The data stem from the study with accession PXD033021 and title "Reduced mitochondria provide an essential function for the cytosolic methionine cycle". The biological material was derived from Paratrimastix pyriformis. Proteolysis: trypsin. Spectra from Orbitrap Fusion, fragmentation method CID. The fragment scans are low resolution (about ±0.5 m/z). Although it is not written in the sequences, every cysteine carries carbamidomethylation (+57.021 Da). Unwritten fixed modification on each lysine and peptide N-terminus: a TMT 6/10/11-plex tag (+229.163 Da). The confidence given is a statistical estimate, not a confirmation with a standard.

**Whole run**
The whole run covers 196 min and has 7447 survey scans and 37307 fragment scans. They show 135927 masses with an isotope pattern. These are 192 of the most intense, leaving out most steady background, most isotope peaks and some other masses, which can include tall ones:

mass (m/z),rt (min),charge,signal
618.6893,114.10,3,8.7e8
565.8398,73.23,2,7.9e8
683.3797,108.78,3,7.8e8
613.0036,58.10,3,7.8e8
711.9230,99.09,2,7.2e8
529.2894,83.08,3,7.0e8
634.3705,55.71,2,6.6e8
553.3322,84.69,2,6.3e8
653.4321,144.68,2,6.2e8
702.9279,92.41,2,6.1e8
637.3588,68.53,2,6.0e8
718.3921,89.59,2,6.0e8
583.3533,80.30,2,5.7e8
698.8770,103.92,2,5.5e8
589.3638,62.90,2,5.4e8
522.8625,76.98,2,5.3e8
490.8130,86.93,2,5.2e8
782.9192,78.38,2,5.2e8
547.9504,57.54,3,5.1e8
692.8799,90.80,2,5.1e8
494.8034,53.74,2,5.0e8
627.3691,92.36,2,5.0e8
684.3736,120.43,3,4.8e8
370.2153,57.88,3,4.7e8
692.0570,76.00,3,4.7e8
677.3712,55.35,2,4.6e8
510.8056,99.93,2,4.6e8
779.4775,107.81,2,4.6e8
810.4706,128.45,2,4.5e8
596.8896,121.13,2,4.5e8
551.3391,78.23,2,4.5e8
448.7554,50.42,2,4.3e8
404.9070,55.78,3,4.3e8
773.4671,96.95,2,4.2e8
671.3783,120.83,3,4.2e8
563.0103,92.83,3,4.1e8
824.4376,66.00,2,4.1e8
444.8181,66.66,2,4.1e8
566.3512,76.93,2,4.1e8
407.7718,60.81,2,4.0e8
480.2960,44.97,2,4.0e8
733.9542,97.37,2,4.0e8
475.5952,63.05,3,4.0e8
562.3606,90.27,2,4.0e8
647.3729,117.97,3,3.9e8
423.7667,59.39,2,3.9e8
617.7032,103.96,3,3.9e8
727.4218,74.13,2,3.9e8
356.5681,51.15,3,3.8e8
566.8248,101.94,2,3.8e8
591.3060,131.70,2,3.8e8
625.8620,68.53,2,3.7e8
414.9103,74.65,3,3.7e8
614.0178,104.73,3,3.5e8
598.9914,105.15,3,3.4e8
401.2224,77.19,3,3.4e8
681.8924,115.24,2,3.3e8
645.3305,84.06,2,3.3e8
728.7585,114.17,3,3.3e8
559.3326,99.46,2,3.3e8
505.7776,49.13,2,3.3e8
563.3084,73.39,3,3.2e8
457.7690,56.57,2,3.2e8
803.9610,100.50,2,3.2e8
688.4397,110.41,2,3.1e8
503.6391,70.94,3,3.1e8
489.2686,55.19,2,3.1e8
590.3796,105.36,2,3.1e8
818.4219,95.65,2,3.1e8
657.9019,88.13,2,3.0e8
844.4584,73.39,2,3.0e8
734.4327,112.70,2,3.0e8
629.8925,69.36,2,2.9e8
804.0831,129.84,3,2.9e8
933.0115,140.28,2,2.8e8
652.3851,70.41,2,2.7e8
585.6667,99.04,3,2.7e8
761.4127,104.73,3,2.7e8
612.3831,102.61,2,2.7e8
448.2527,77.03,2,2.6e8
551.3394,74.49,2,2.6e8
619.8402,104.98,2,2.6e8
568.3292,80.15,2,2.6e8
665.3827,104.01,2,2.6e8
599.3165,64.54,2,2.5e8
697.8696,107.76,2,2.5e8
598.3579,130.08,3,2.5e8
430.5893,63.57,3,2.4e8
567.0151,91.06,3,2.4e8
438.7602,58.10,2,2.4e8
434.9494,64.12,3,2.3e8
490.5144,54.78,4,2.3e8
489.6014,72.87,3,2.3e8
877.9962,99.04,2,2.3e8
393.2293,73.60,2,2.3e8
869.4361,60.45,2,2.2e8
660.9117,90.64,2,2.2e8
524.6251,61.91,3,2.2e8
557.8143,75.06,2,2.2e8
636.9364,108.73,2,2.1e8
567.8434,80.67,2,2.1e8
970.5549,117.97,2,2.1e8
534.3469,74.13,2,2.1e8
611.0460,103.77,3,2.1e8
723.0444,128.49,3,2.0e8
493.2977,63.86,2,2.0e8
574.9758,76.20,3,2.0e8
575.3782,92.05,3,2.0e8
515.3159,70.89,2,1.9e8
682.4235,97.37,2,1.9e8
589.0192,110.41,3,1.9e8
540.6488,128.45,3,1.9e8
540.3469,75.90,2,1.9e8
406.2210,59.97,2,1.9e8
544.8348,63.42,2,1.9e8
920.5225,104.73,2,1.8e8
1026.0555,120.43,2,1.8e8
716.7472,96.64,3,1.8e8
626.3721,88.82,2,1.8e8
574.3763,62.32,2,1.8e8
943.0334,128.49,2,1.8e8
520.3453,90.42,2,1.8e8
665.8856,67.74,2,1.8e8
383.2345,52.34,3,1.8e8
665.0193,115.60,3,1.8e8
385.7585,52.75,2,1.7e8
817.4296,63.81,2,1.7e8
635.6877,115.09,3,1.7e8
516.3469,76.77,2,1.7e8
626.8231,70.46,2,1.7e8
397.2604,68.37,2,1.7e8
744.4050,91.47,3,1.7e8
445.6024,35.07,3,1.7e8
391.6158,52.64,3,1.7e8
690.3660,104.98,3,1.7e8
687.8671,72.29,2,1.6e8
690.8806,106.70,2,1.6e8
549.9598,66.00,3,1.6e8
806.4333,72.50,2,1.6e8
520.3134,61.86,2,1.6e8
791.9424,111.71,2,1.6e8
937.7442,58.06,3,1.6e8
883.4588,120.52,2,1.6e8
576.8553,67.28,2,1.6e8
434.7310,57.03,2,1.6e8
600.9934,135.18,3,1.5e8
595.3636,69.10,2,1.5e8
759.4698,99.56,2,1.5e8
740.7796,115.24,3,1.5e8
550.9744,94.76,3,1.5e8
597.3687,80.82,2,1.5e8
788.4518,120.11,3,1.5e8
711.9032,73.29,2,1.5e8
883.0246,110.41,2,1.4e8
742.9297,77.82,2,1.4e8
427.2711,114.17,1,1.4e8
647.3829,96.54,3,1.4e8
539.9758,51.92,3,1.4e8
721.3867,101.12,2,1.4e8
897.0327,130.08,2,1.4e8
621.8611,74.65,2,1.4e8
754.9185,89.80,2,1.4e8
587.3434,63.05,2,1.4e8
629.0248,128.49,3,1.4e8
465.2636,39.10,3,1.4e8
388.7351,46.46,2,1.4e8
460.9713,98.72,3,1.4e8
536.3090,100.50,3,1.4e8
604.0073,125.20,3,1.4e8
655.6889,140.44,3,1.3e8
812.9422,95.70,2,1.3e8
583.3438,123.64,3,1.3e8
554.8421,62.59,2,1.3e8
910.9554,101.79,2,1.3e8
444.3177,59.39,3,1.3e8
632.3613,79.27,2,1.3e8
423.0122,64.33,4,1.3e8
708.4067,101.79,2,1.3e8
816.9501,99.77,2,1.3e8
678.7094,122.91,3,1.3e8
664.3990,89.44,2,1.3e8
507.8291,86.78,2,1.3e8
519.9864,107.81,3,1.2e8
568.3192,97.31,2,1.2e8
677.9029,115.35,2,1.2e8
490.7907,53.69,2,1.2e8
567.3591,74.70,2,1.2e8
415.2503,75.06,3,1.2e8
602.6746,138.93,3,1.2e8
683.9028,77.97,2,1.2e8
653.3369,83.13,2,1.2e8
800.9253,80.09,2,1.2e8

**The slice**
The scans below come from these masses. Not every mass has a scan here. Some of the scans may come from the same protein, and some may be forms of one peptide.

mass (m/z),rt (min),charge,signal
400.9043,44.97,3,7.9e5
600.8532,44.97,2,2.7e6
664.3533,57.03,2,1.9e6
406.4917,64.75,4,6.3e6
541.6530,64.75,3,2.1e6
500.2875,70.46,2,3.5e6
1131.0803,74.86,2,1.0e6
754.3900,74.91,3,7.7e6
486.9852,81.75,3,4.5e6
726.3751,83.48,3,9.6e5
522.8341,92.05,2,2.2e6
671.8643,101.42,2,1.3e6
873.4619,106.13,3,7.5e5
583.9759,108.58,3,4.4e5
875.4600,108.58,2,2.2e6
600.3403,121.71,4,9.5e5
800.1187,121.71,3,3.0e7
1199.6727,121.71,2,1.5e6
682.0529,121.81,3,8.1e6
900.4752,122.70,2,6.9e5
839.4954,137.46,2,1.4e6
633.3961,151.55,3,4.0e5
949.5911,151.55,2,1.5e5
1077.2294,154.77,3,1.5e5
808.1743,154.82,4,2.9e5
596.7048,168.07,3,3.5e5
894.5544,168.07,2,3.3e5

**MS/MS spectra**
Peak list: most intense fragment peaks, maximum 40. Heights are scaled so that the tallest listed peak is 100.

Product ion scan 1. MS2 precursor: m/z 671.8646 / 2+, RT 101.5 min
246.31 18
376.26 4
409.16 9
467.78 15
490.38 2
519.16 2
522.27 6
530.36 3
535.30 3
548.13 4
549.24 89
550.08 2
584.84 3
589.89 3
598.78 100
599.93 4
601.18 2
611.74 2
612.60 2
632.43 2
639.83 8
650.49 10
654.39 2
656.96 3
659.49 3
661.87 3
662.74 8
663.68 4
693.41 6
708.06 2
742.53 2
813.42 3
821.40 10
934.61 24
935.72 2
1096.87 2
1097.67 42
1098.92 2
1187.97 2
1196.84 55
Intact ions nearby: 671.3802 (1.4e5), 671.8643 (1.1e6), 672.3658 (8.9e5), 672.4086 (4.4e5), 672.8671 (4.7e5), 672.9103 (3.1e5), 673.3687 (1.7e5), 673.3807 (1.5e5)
First choice: QTAYQLYVQ [99%]
From: Response regulator (PAPYR_5557, A0ABQ8UH70)
Peak assignments: 246.31 y(2), 409.16 y(3), 522.27 y(4), 530.36 b(3), 632.43 y(5)-18, 650.49 y(5), 693.41 b(4), 813.42 y(6), 821.40 b(5), 934.61 b(6), 935.72 b(6)+i, 1097.67 b(7), 1196.84 b(8)

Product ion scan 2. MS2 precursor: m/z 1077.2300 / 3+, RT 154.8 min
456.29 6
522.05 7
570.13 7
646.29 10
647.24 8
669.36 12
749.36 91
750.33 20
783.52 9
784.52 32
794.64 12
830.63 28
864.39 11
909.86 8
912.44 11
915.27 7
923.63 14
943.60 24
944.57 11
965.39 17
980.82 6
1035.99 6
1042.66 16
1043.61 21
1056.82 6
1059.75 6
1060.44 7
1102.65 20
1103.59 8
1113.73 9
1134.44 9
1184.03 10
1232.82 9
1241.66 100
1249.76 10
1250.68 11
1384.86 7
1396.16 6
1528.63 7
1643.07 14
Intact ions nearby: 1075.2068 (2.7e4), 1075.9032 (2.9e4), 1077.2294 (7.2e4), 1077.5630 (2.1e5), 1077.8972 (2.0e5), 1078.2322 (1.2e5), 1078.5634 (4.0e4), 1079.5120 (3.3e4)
First choice: PYGVALLVAGVDEEGPALFHTDPSGAYVR [99%]
From: Proteasome subunit alpha type (PAPYR_3593, A0ABQ8US79)
Peak assignments: 522.05 b(8)^2, 646.29 b(4), 749.36 y(7), 750.33 y(7)+i, 794.64 y(15)^2, 830.63 b(6), 864.39 y(8), 923.63 y(17)^2, 943.60 b(7), 944.57 b(7)+i, 965.39 y(9), 980.82 y(18)^2, 1042.66 b(8), 1102.65 y(10), 1103.59 y(10)+i, 1113.73 b(9), 1184.03 b(21)^2, 1249.76 y(11), 1384.86 b(12), 1528.63 b(28)^2, 1643.07 b(14)

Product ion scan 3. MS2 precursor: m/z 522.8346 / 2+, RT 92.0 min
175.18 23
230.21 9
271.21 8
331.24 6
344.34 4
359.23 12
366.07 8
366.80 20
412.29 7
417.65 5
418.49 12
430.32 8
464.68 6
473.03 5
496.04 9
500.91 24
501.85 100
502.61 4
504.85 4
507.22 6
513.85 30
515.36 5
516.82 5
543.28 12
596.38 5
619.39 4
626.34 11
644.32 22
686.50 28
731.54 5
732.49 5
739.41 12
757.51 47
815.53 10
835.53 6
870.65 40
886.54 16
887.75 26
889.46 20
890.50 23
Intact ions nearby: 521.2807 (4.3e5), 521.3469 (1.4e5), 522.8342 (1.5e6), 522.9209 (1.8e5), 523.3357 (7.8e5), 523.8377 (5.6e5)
First choice: EALTLLR [99%]
From: Response regulator (PAPYR_5557, A0ABQ8UH70)
Peak assignments: 175.18 y(1), 271.21 y(2)-17, 331.24 a(1), 359.23 b(1), 412.29 b(2)-18, 430.32 b(2), 513.85 prec-18^2, 515.36 a(3), 543.28 b(3), 626.34 b(4)-18, 644.32 b(4), 686.50 y(6), 739.41 b(5)-18, 757.51 b(5), 870.65 b(6)

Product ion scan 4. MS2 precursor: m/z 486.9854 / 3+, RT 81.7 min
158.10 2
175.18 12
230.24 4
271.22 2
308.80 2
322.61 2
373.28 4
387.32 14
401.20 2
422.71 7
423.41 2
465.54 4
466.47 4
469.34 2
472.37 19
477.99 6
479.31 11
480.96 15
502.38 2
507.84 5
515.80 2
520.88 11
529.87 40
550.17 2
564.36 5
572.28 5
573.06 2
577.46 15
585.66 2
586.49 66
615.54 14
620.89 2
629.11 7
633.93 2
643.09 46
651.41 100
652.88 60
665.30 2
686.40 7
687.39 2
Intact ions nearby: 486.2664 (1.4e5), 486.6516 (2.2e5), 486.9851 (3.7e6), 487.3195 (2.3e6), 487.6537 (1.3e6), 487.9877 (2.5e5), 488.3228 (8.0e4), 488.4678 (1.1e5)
First choice: GKEALTLLR [99%]
From: Response regulator (PAPYR_5557, A0ABQ8UH70)
Peak assignments: 158.10 y(1)-17, 175.18 y(1), 271.22 y(2)-17, 387.32 b(3)^2, 479.31 b(5)^2, 480.96 prec-18^3, 502.38 y(4), 520.88 b(6)-18^2, 529.87 b(6)^2, 577.46 b(7)-18^2, 586.49 b(7)^2, 615.54 y(5), 643.09 b(8)^2, 686.40 y(6), 687.39 y(6)+i

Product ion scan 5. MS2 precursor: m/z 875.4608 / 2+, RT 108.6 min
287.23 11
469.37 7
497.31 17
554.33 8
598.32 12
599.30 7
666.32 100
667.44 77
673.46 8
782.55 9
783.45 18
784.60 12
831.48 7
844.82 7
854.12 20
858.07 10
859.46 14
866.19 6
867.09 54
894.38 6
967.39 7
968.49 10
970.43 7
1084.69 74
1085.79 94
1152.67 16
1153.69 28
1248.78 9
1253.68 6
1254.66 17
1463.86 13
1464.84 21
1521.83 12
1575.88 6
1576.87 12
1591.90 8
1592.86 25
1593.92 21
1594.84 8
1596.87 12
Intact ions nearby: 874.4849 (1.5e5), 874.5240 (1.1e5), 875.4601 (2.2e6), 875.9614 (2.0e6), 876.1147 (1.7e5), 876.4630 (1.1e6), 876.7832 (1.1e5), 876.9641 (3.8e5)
First choice: GPLTGQWDYSQLR [99%]
From: dolichyl-P-Man:Man5GlcNAc2-PP-dolichol alpha-1,3-mannosyltransferase (PAPYR_257, A0ABQ8UV98)
Peak assignments: 287.23 b(1), 469.37 a(3), 497.31 b(3), 598.32 b(4), 666.32 y(5), 783.45 b(6), 784.60 b(6)+i, 967.39 y(7), 1084.69 b(8), 1152.67 y(9), 1253.68 y(10), 1463.86 y(12), 1575.88 b(12)

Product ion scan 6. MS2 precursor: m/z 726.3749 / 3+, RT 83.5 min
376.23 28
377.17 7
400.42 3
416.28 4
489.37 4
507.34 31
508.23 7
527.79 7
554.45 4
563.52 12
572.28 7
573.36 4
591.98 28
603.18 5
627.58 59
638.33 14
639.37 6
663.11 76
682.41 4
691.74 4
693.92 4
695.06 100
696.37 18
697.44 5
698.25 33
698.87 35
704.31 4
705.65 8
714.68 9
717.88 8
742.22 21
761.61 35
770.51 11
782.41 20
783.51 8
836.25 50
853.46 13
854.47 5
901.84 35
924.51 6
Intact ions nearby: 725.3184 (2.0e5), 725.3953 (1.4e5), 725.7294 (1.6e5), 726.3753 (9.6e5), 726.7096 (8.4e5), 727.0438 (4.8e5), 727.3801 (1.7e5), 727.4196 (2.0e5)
First choice: EAAAPAAEGGAGAAASGMMK [90%]
From: V-type proton ATPase subunit D 1 (PAPYR_7189, A0ABQ8UDL9)
Peak assignments: 376.23 y(1), 377.17 y(1)+i, 507.34 y(2), 508.23 y(2)+i, 527.79 b(10)^2, 563.52 b(11)^2, 572.28 b(4), 573.36 b(4)+i, 591.98 b(12)^2, 627.58 b(13)^2, 638.33 y(3), 639.37 y(3)+i, 663.11 b(14)^2, 698.25 b(15)^2, 742.22 b(16)^2, 761.61 b(17)-18^2, 770.51 b(17)^2, 782.41 y(5), 783.51 y(5)+i, 836.25 b(18)^2, 853.46 y(6), 854.47 y(6)+i, 901.84 b(19)^2, 924.51 y(7)

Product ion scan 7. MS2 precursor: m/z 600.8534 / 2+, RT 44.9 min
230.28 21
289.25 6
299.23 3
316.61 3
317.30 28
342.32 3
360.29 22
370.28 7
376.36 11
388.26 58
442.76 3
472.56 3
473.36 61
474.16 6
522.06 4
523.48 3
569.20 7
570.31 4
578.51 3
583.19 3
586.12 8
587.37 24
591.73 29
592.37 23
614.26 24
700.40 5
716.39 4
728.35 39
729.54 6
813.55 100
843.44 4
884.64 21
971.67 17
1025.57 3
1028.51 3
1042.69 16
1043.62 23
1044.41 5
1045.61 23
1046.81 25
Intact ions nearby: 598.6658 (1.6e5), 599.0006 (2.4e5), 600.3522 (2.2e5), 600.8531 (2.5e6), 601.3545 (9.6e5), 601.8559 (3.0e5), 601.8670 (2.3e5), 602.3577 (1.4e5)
First choice: SAPENPK [99%]
From: Response regulator (PAPYR_5557, A0ABQ8UH70)
Peak assignments: 289.25 a(1), 317.30 b(1), 360.29 a(2), 370.28 b(2)-18, 376.36 y(1), 388.26 b(2), 442.76 y(6)^2, 473.36 y(2), 587.37 y(3), 591.73 prec-18^2, 614.26 b(4), 700.40 a(5), 716.39 y(4), 728.35 b(5), 729.54 b(5)+i, 813.55 y(5), 884.64 y(6)

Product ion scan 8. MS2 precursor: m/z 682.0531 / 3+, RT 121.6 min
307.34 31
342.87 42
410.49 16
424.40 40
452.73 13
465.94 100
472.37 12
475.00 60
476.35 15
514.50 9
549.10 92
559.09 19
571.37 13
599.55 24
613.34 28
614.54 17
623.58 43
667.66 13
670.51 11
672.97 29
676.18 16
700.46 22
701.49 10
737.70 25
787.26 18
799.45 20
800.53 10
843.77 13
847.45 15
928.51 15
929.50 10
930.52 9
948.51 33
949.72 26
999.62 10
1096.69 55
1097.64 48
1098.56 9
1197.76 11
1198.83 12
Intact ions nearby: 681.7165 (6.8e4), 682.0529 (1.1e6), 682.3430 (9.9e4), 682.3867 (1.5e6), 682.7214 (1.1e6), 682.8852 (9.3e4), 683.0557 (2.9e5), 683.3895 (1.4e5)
First choice: VFHAYTPAEVEVILAR [99%]
From: Proteasome subunit alpha type (PAPYR_3593, A0ABQ8US79)
Peak assignments: 307.34 b(3)^2, 342.87 b(4)^2, 424.40 b(5)^2, 472.37 y(4), 475.00 b(6)^2, 476.35 b(2), 549.10 y(10)^2, 559.09 b(8)^2, 571.37 y(5), 599.55 y(11)^2, 613.34 b(3), 623.58 b(9)^2, 672.97 b(10)^2, 676.18 prec-18^3, 700.46 y(6), 701.49 y(6)+i, 737.70 b(11)^2, 787.26 b(12)^2, 799.45 y(7), 800.53 y(7)+i, 843.77 b(13)^2, 847.45 b(5), 928.51 y(8), 929.50 y(8)+i, 948.51 b(6), 999.62 y(9), 1096.69 y(10), 1097.64 y(10)+i, 1197.76 y(11)

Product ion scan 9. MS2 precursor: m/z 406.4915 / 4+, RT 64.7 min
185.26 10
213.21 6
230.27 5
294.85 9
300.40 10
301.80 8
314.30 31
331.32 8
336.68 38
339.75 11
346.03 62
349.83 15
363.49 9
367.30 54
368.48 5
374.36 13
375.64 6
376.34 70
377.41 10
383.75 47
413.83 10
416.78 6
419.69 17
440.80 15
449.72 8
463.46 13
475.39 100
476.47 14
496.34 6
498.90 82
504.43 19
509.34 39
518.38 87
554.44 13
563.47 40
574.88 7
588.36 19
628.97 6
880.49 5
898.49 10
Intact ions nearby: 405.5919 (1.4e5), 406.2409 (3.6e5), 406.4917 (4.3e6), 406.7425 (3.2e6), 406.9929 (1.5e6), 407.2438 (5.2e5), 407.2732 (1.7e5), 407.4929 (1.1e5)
First choice: HMEAVTHLVK [99%]
From: V-type proton ATPase subunit D 1 (PAPYR_7189, A0ABQ8UDL9)
Peak assignments: 294.85 y(3)^2, 314.30 b(3)^2, 346.03 b(7)^3, 349.83 b(4)^2, 363.49 y(4)^2, 367.30 b(1), 368.48 b(1)+i, 376.34 y(1), 377.41 y(1)+i, 383.75 b(8)^3, 413.83 y(5)^2, 416.78 b(9)^3, 419.69 y(9)^3, 440.80 b(6)-18^2, 449.72 b(6)^2, 463.46 y(6)^2, 475.39 y(2), 476.47 y(2)+i, 498.90 y(7)^2, 509.34 b(7)-18^2, 518.38 b(7)^2, 554.44 y(8)-18^2, 563.47 y(8)^2, 574.88 b(8)^2, 588.36 y(3), 628.97 y(9)^2, 880.49 b(6)-18, 898.49 b(6)

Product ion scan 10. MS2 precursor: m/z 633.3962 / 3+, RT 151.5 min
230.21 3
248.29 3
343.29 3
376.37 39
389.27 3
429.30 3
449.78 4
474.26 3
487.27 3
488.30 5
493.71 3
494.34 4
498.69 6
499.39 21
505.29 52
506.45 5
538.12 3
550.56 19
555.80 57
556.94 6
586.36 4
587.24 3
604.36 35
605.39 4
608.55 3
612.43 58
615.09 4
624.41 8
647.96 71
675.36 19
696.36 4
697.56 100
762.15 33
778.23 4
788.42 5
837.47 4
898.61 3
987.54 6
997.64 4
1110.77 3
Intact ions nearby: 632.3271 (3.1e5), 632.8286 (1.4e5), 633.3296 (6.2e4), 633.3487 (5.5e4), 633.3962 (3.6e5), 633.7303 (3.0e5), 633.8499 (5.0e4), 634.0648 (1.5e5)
First choice: AIQVAEGVLLAVEK [99%]
From: Proteasome subunit alpha type (PAPYR_3593, A0ABQ8US79)
Peak assignments: 376.37 y(1), 449.78 b(7)^2, 487.27 y(2)-18, 488.30 y(2)-17, 499.39 b(8)^2, 505.29 y(2), 506.45 y(2)+i, 555.80 b(9)^2, 586.36 y(3)-18, 604.36 y(3), 605.39 y(3)+i, 612.43 b(10)^2, 624.41 b(4)-17, 647.96 b(11)^2, 675.36 y(4), 697.56 b(12)^2, 762.15 b(13)^2, 788.42 y(5), 898.61 b(7), 997.64 b(8), 1110.77 b(9)

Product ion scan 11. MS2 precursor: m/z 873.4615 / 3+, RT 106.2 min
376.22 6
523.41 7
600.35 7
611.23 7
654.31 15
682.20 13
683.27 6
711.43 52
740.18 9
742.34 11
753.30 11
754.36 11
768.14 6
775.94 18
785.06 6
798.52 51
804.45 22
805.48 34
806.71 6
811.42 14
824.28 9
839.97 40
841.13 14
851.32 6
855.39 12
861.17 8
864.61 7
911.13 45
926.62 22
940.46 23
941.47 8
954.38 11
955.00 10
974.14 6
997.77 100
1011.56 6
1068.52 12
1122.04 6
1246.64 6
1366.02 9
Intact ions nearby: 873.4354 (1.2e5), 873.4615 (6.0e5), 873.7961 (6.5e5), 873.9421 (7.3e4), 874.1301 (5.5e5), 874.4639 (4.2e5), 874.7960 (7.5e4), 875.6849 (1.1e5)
First choice: QLALEAAAPAAEGGAGAAASGMM[Oxidation]K [85%]; or QLALEAAAPAAEGGAGAAASGM[Oxidation]MK [10%]
Positional isomers that this scan does not fully resolve.
From: V-type proton ATPase subunit D 1 (PAPYR_7189, A0ABQ8UDL9)
Peak assignments (top candidate): 376.22 y(1), 523.41 y(2), 654.31 y(3), 711.43 y(4), 775.94 b(15)^2, 798.52 y(5), 804.45 b(16)^2, 811.42 y(16)^2, 839.97 b(17)^2, 855.39 b(6), 911.13 b(19)^2, 926.62 b(7), 940.46 y(7), 941.47 y(7)+i, 954.38 b(20)^2, 997.77 b(8), 1011.56 y(8), 1068.52 y(9), 1366.02 b(12)

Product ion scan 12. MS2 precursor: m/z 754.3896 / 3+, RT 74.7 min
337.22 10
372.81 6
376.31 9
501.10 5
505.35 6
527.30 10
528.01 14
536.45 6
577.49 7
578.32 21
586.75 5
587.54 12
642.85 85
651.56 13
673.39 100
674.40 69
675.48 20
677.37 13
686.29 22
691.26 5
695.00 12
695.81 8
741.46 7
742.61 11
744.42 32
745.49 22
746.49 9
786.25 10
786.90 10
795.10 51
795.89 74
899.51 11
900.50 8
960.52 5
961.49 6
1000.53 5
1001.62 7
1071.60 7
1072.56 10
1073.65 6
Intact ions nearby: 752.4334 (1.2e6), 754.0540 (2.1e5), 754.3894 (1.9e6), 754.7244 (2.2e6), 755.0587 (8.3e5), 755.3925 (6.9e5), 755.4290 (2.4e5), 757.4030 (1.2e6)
First choice: PAEEATATATESEAPAEK [99%]
From: Response regulator (PAPYR_5557, A0ABQ8UH70)
Peak assignments: 337.22 y(4)^2, 372.81 y(5)^2, 376.31 y(1), 505.35 y(2), 527.30 b(3), 651.56 b(11)^2, 673.39 y(4), 686.29 b(12)-18^2 or b(12)-17^2, 695.00 b(12)^2, 744.42 y(5), 795.10 b(14)^2, 899.51 b(7), 960.52 y(7), 1000.53 b(8), 1072.56 y(8)-17, 1073.65 y(8)-17+i

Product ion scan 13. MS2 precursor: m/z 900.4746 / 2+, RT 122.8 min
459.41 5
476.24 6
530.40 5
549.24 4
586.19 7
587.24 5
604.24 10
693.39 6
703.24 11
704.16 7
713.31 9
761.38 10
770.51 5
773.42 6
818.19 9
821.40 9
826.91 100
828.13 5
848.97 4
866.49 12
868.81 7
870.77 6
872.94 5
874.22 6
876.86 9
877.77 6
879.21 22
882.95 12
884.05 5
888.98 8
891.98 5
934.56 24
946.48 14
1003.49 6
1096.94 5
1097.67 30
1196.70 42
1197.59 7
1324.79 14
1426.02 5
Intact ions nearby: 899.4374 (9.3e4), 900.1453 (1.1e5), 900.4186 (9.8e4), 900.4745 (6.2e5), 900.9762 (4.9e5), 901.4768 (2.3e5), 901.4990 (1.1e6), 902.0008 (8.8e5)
Compared with scan 1, the neutral mass is about 457.22 Da heavier. The peaks in common include scan 1's b(3), b(4), b(5), b(6), b(7) and b(8). Moved by the same mass: that scan's y(2) to 703.24 (y(6) here), y(3) to 866.49 (y(7) here).
First choice: QTAYQLYVQTNLE [99%]
From: Response regulator (PAPYR_5557, A0ABQ8UH70)
Peak assignments: 459.41 b(2), 476.24 y(4), 530.40 b(3), 604.24 y(5), 693.39 b(4), 703.24 y(6), 821.40 b(5), 866.49 y(7), 934.56 b(6), 1097.67 b(7), 1196.70 b(8), 1197.59 b(8)+i, 1324.79 b(9)

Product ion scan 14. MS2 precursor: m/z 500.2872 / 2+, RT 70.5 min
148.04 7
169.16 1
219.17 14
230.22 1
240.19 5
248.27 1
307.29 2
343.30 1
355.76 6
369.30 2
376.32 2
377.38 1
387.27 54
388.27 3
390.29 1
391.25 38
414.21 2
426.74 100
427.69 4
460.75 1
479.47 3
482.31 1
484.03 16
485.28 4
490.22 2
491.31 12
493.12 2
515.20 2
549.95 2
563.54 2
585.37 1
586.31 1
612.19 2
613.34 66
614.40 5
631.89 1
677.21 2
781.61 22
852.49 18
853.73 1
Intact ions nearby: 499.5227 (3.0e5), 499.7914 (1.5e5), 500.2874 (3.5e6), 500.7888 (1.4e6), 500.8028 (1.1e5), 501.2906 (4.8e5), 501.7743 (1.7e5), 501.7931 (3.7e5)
First choice: LAAQPAAE [99%]
From: Proteasome subunit alpha type (PAPYR_3593, A0ABQ8US79)
Peak assignments: 148.04 y(1), 219.17 y(2), 369.30 y(4)-18, 387.27 y(4), 388.27 y(4)+i, 485.28 b(3), 491.31 prec-18^2, 613.34 b(4), 614.40 b(4)+i, 781.61 b(6), 852.49 b(7)

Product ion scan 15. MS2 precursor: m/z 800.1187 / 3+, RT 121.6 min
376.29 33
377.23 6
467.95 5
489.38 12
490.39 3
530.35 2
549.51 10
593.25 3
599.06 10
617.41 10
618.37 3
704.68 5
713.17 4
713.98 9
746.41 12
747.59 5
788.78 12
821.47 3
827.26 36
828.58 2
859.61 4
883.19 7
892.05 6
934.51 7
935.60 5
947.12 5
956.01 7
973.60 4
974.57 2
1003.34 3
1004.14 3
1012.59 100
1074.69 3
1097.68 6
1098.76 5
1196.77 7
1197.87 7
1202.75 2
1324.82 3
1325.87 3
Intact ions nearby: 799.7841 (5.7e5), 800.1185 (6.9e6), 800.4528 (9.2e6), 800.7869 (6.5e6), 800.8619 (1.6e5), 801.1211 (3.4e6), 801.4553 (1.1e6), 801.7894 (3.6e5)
Compared with scan 13, the neutral mass is about 598.40 Da heavier. Shared peaks include that scan's b(3), b(5), b(6), b(7), b(8) and b(9). Shifted by that mass: scan 13's y(4) to 1074.69 (y(7) here), y(5) to 1202.75 (y(8) here).
First choice: QTAYQLYVQTNLEQIK [99%]
From: Response regulator (PAPYR_5557, A0ABQ8UH70)
Peak assignments: 376.29 y(1), 377.23 y(1)+i, 489.38 y(2), 490.39 y(2)+i, 530.35 b(3), 549.51 b(7)^2, 599.06 b(8)^2, 617.41 y(3), 618.37 y(3)+i, 746.41 y(4), 747.59 y(4)+i, 821.47 b(5), 827.26 b(12)^2, 859.61 y(5), 934.51 b(6), 935.60 b(6)+i, 973.60 y(6), 974.57 y(6)+i, 1074.69 y(7), 1097.68 b(7), 1196.77 b(8), 1197.87 b(8)+i, 1202.75 y(8), 1324.82 b(9), 1325.87 b(9)+i

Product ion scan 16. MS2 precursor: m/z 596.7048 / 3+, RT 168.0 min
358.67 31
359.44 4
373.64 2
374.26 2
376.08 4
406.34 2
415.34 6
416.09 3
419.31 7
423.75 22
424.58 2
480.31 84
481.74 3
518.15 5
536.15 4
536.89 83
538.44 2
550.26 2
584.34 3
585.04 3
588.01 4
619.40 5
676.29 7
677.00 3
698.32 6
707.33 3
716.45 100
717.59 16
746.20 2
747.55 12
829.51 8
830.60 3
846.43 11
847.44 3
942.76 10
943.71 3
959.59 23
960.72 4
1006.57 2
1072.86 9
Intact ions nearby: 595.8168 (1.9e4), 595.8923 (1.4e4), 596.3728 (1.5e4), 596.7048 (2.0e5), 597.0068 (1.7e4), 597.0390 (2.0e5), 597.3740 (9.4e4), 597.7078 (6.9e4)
First choice: ILQYVLLPTVFPR [99%]
From: dolichyl-P-Man:Man5GlcNAc2-PP-dolichol alpha-1,3-mannosyltransferase (PAPYR_257, A0ABQ8UV98)
Peak assignments: 358.67 y(6)^2, 415.34 y(7)^2, 419.31 y(3), 423.75 b(5)^2, 480.31 b(6)^2, 536.89 b(7)^2, 584.34 b(3), 619.40 y(5), 716.45 y(6), 717.59 y(6)+i, 747.55 b(4), 846.43 b(5), 847.44 b(5)+i, 942.76 y(8), 943.71 y(8)+i, 959.59 b(6), 960.72 b(6)+i, 1072.86 b(7)

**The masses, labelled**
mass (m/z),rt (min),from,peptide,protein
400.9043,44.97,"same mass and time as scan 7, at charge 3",SAPENPK,Response regulator (A0ABQ8UH70)
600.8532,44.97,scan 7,SAPENPK,Response regulator (A0ABQ8UH70)
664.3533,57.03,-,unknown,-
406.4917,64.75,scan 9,HMEAVTHLVK,V-type proton ATPase subunit D 1 (A0ABQ8UDL9)
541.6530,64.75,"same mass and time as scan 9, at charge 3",HMEAVTHLVK,V-type proton ATPase subunit D 1 (A0ABQ8UDL9)
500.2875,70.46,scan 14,LAAQPAAE,Proteasome subunit alpha type (A0ABQ8US79)
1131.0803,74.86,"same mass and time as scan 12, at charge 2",PAEEATATATESEAPAEK,Response regulator (A0ABQ8UH70)
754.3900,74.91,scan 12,PAEEATATATESEAPAEK,Response regulator (A0ABQ8UH70)
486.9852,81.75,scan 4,GKEALTLLR,Response regulator (A0ABQ8UH70)
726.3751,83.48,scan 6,EAAAPAAEGGAGAAASGMMK,V-type proton ATPase subunit D 1 (A0ABQ8UDL9)
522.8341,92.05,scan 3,EALTLLR,Response regulator (A0ABQ8UH70)
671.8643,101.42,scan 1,QTAYQLYVQ,Response regulator (A0ABQ8UH70)
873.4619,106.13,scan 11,QLALEAAAPAAEGGAGAAASGMM[Oxidation]K (site uncertain),V-type proton ATPase subunit D 1 (A0ABQ8UDL9)
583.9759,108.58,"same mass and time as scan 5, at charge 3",GPLTGQWDYSQLR,"dolichyl-P-Man:Man5GlcNAc2-PP-dolichol alpha-1,3-mannosyltransferase (A0ABQ8UV98)"
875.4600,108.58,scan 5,GPLTGQWDYSQLR,"dolichyl-P-Man:Man5GlcNAc2-PP-dolichol alpha-1,3-mannosyltransferase (A0ABQ8UV98)"
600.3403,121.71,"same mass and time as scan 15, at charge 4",QTAYQLYVQTNLEQIK,Response regulator (A0ABQ8UH70)
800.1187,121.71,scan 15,QTAYQLYVQTNLEQIK,Response regulator (A0ABQ8UH70)
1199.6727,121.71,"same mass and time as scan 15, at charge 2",QTAYQLYVQTNLEQIK,Response regulator (A0ABQ8UH70)
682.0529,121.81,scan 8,VFHAYTPAEVEVILAR,Proteasome subunit alpha type (A0ABQ8US79)
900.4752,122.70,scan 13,QTAYQLYVQTNLE,Response regulator (A0ABQ8UH70)
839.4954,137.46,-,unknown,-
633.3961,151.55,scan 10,AIQVAEGVLLAVEK,Proteasome subunit alpha type (A0ABQ8US79)
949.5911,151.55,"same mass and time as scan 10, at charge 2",AIQVAEGVLLAVEK,Proteasome subunit alpha type (A0ABQ8US79)
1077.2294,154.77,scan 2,PYGVALLVAGVDEEGPALFHTDPSGAYVR,Proteasome subunit alpha type (A0ABQ8US79)
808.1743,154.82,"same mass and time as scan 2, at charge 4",PYGVALLVAGVDEEGPALFHTDPSGAYVR,Proteasome subunit alpha type (A0ABQ8US79)
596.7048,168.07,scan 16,ILQYVLLPTVFPR,"dolichyl-P-Man:Man5GlcNAc2-PP-dolichol alpha-1,3-mannosyltransferase (A0ABQ8UV98)"
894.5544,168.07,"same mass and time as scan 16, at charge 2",ILQYVLLPTVFPR,"dolichyl-P-Man:Man5GlcNAc2-PP-dolichol alpha-1,3-mannosyltransferase (A0ABQ8UV98)"

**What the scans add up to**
- Scans 1, 3, 4, 7, 12, 13 and 15: 7 peptides of Response regulator (PAPYR_5557, A0ABQ8UH70). These scans cover residues 2670-2687, 2710-2725, 2733-2741 and 2746-2752 of its 2758 residues.
- Scans 2, 8, 10 and 14: 4 peptides of Proteasome subunit alpha type (PAPYR_3593, A0ABQ8US79). These scans cover residues 39-52, 133-161 and 223-246 of its 246 residues.
- Scans 5 and 16: 2 peptides of dolichyl-P-Man:Man5GlcNAc2-PP-dolichol alpha-1,3-mannosyltransferase (PAPYR_257, A0ABQ8UV98). These scans cover residues 13-25 and 58-70 of its 437 residues.
- Scans 6, 9 and 11: 3 peptides of V-type proton ATPase subunit D 1 (PAPYR_7189, A0ABQ8UDL9). These scans cover residues 126-135 and 211-234 of its 243 residues.